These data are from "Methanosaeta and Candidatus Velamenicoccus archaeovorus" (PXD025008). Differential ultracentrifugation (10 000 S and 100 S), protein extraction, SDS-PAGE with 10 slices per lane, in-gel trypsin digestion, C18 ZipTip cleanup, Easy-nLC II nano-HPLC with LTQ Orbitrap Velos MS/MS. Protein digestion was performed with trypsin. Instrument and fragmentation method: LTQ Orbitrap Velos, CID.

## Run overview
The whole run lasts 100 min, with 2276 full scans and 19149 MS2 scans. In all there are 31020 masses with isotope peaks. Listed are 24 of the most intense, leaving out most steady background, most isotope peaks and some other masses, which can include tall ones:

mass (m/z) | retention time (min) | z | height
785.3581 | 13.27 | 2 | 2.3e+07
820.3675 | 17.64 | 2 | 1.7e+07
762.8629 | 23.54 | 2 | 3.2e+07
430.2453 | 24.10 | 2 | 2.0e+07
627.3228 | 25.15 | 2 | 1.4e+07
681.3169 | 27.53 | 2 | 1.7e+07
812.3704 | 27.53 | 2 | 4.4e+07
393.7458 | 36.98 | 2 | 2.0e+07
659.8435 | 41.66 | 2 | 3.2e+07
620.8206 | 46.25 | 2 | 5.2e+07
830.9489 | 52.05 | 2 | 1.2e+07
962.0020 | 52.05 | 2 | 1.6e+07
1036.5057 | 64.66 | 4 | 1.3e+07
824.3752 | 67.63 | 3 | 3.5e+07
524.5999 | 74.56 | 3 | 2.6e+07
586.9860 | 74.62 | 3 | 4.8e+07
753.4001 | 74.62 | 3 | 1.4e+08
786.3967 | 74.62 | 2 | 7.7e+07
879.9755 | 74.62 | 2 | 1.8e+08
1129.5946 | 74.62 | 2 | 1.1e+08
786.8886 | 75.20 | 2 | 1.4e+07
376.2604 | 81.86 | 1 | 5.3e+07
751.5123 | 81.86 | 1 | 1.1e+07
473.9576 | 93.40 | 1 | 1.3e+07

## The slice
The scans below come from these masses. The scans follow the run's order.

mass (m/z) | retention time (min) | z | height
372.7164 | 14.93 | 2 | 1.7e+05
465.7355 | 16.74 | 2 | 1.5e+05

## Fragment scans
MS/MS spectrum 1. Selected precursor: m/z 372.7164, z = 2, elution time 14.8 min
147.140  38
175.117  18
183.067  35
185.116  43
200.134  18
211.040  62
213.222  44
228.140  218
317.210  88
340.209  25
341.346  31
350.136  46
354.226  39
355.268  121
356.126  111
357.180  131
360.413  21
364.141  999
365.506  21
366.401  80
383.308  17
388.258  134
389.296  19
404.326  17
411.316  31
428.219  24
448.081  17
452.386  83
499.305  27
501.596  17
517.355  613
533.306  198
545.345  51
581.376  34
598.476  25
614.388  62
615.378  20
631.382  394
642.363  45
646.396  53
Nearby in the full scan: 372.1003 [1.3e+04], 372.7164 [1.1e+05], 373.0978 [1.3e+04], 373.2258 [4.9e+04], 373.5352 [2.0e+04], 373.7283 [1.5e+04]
Best match: LNEAGLK
Certainty: 0.90
Alternative assignments: INEAGLK [0.05]
Identified fragments (top candidate):
228.140: b2
357.180: b3
388.258: y4
428.219: b4

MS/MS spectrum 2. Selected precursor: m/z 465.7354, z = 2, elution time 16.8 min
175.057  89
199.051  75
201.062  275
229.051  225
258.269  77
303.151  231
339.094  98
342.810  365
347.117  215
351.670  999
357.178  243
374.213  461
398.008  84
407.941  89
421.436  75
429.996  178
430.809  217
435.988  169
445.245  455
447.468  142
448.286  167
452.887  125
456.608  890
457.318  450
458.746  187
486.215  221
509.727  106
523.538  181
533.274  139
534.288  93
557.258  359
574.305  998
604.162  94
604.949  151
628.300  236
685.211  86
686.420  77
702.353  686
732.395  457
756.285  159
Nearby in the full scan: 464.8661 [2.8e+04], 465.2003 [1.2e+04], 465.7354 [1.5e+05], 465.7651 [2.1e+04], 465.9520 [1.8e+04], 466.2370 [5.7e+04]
Best match: DLQEAAQR
Certainty: 0.99
Alternative assignments: none found
Identified fragments:
351.670: y6++
357.178: b3
374.213: y3
445.245: y4
486.215: b4
557.258: b5
574.305: y5
628.300: b6
702.353: y6

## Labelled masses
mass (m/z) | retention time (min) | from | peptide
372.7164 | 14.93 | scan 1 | LNEAGLK
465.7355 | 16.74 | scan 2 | DLQEAAQR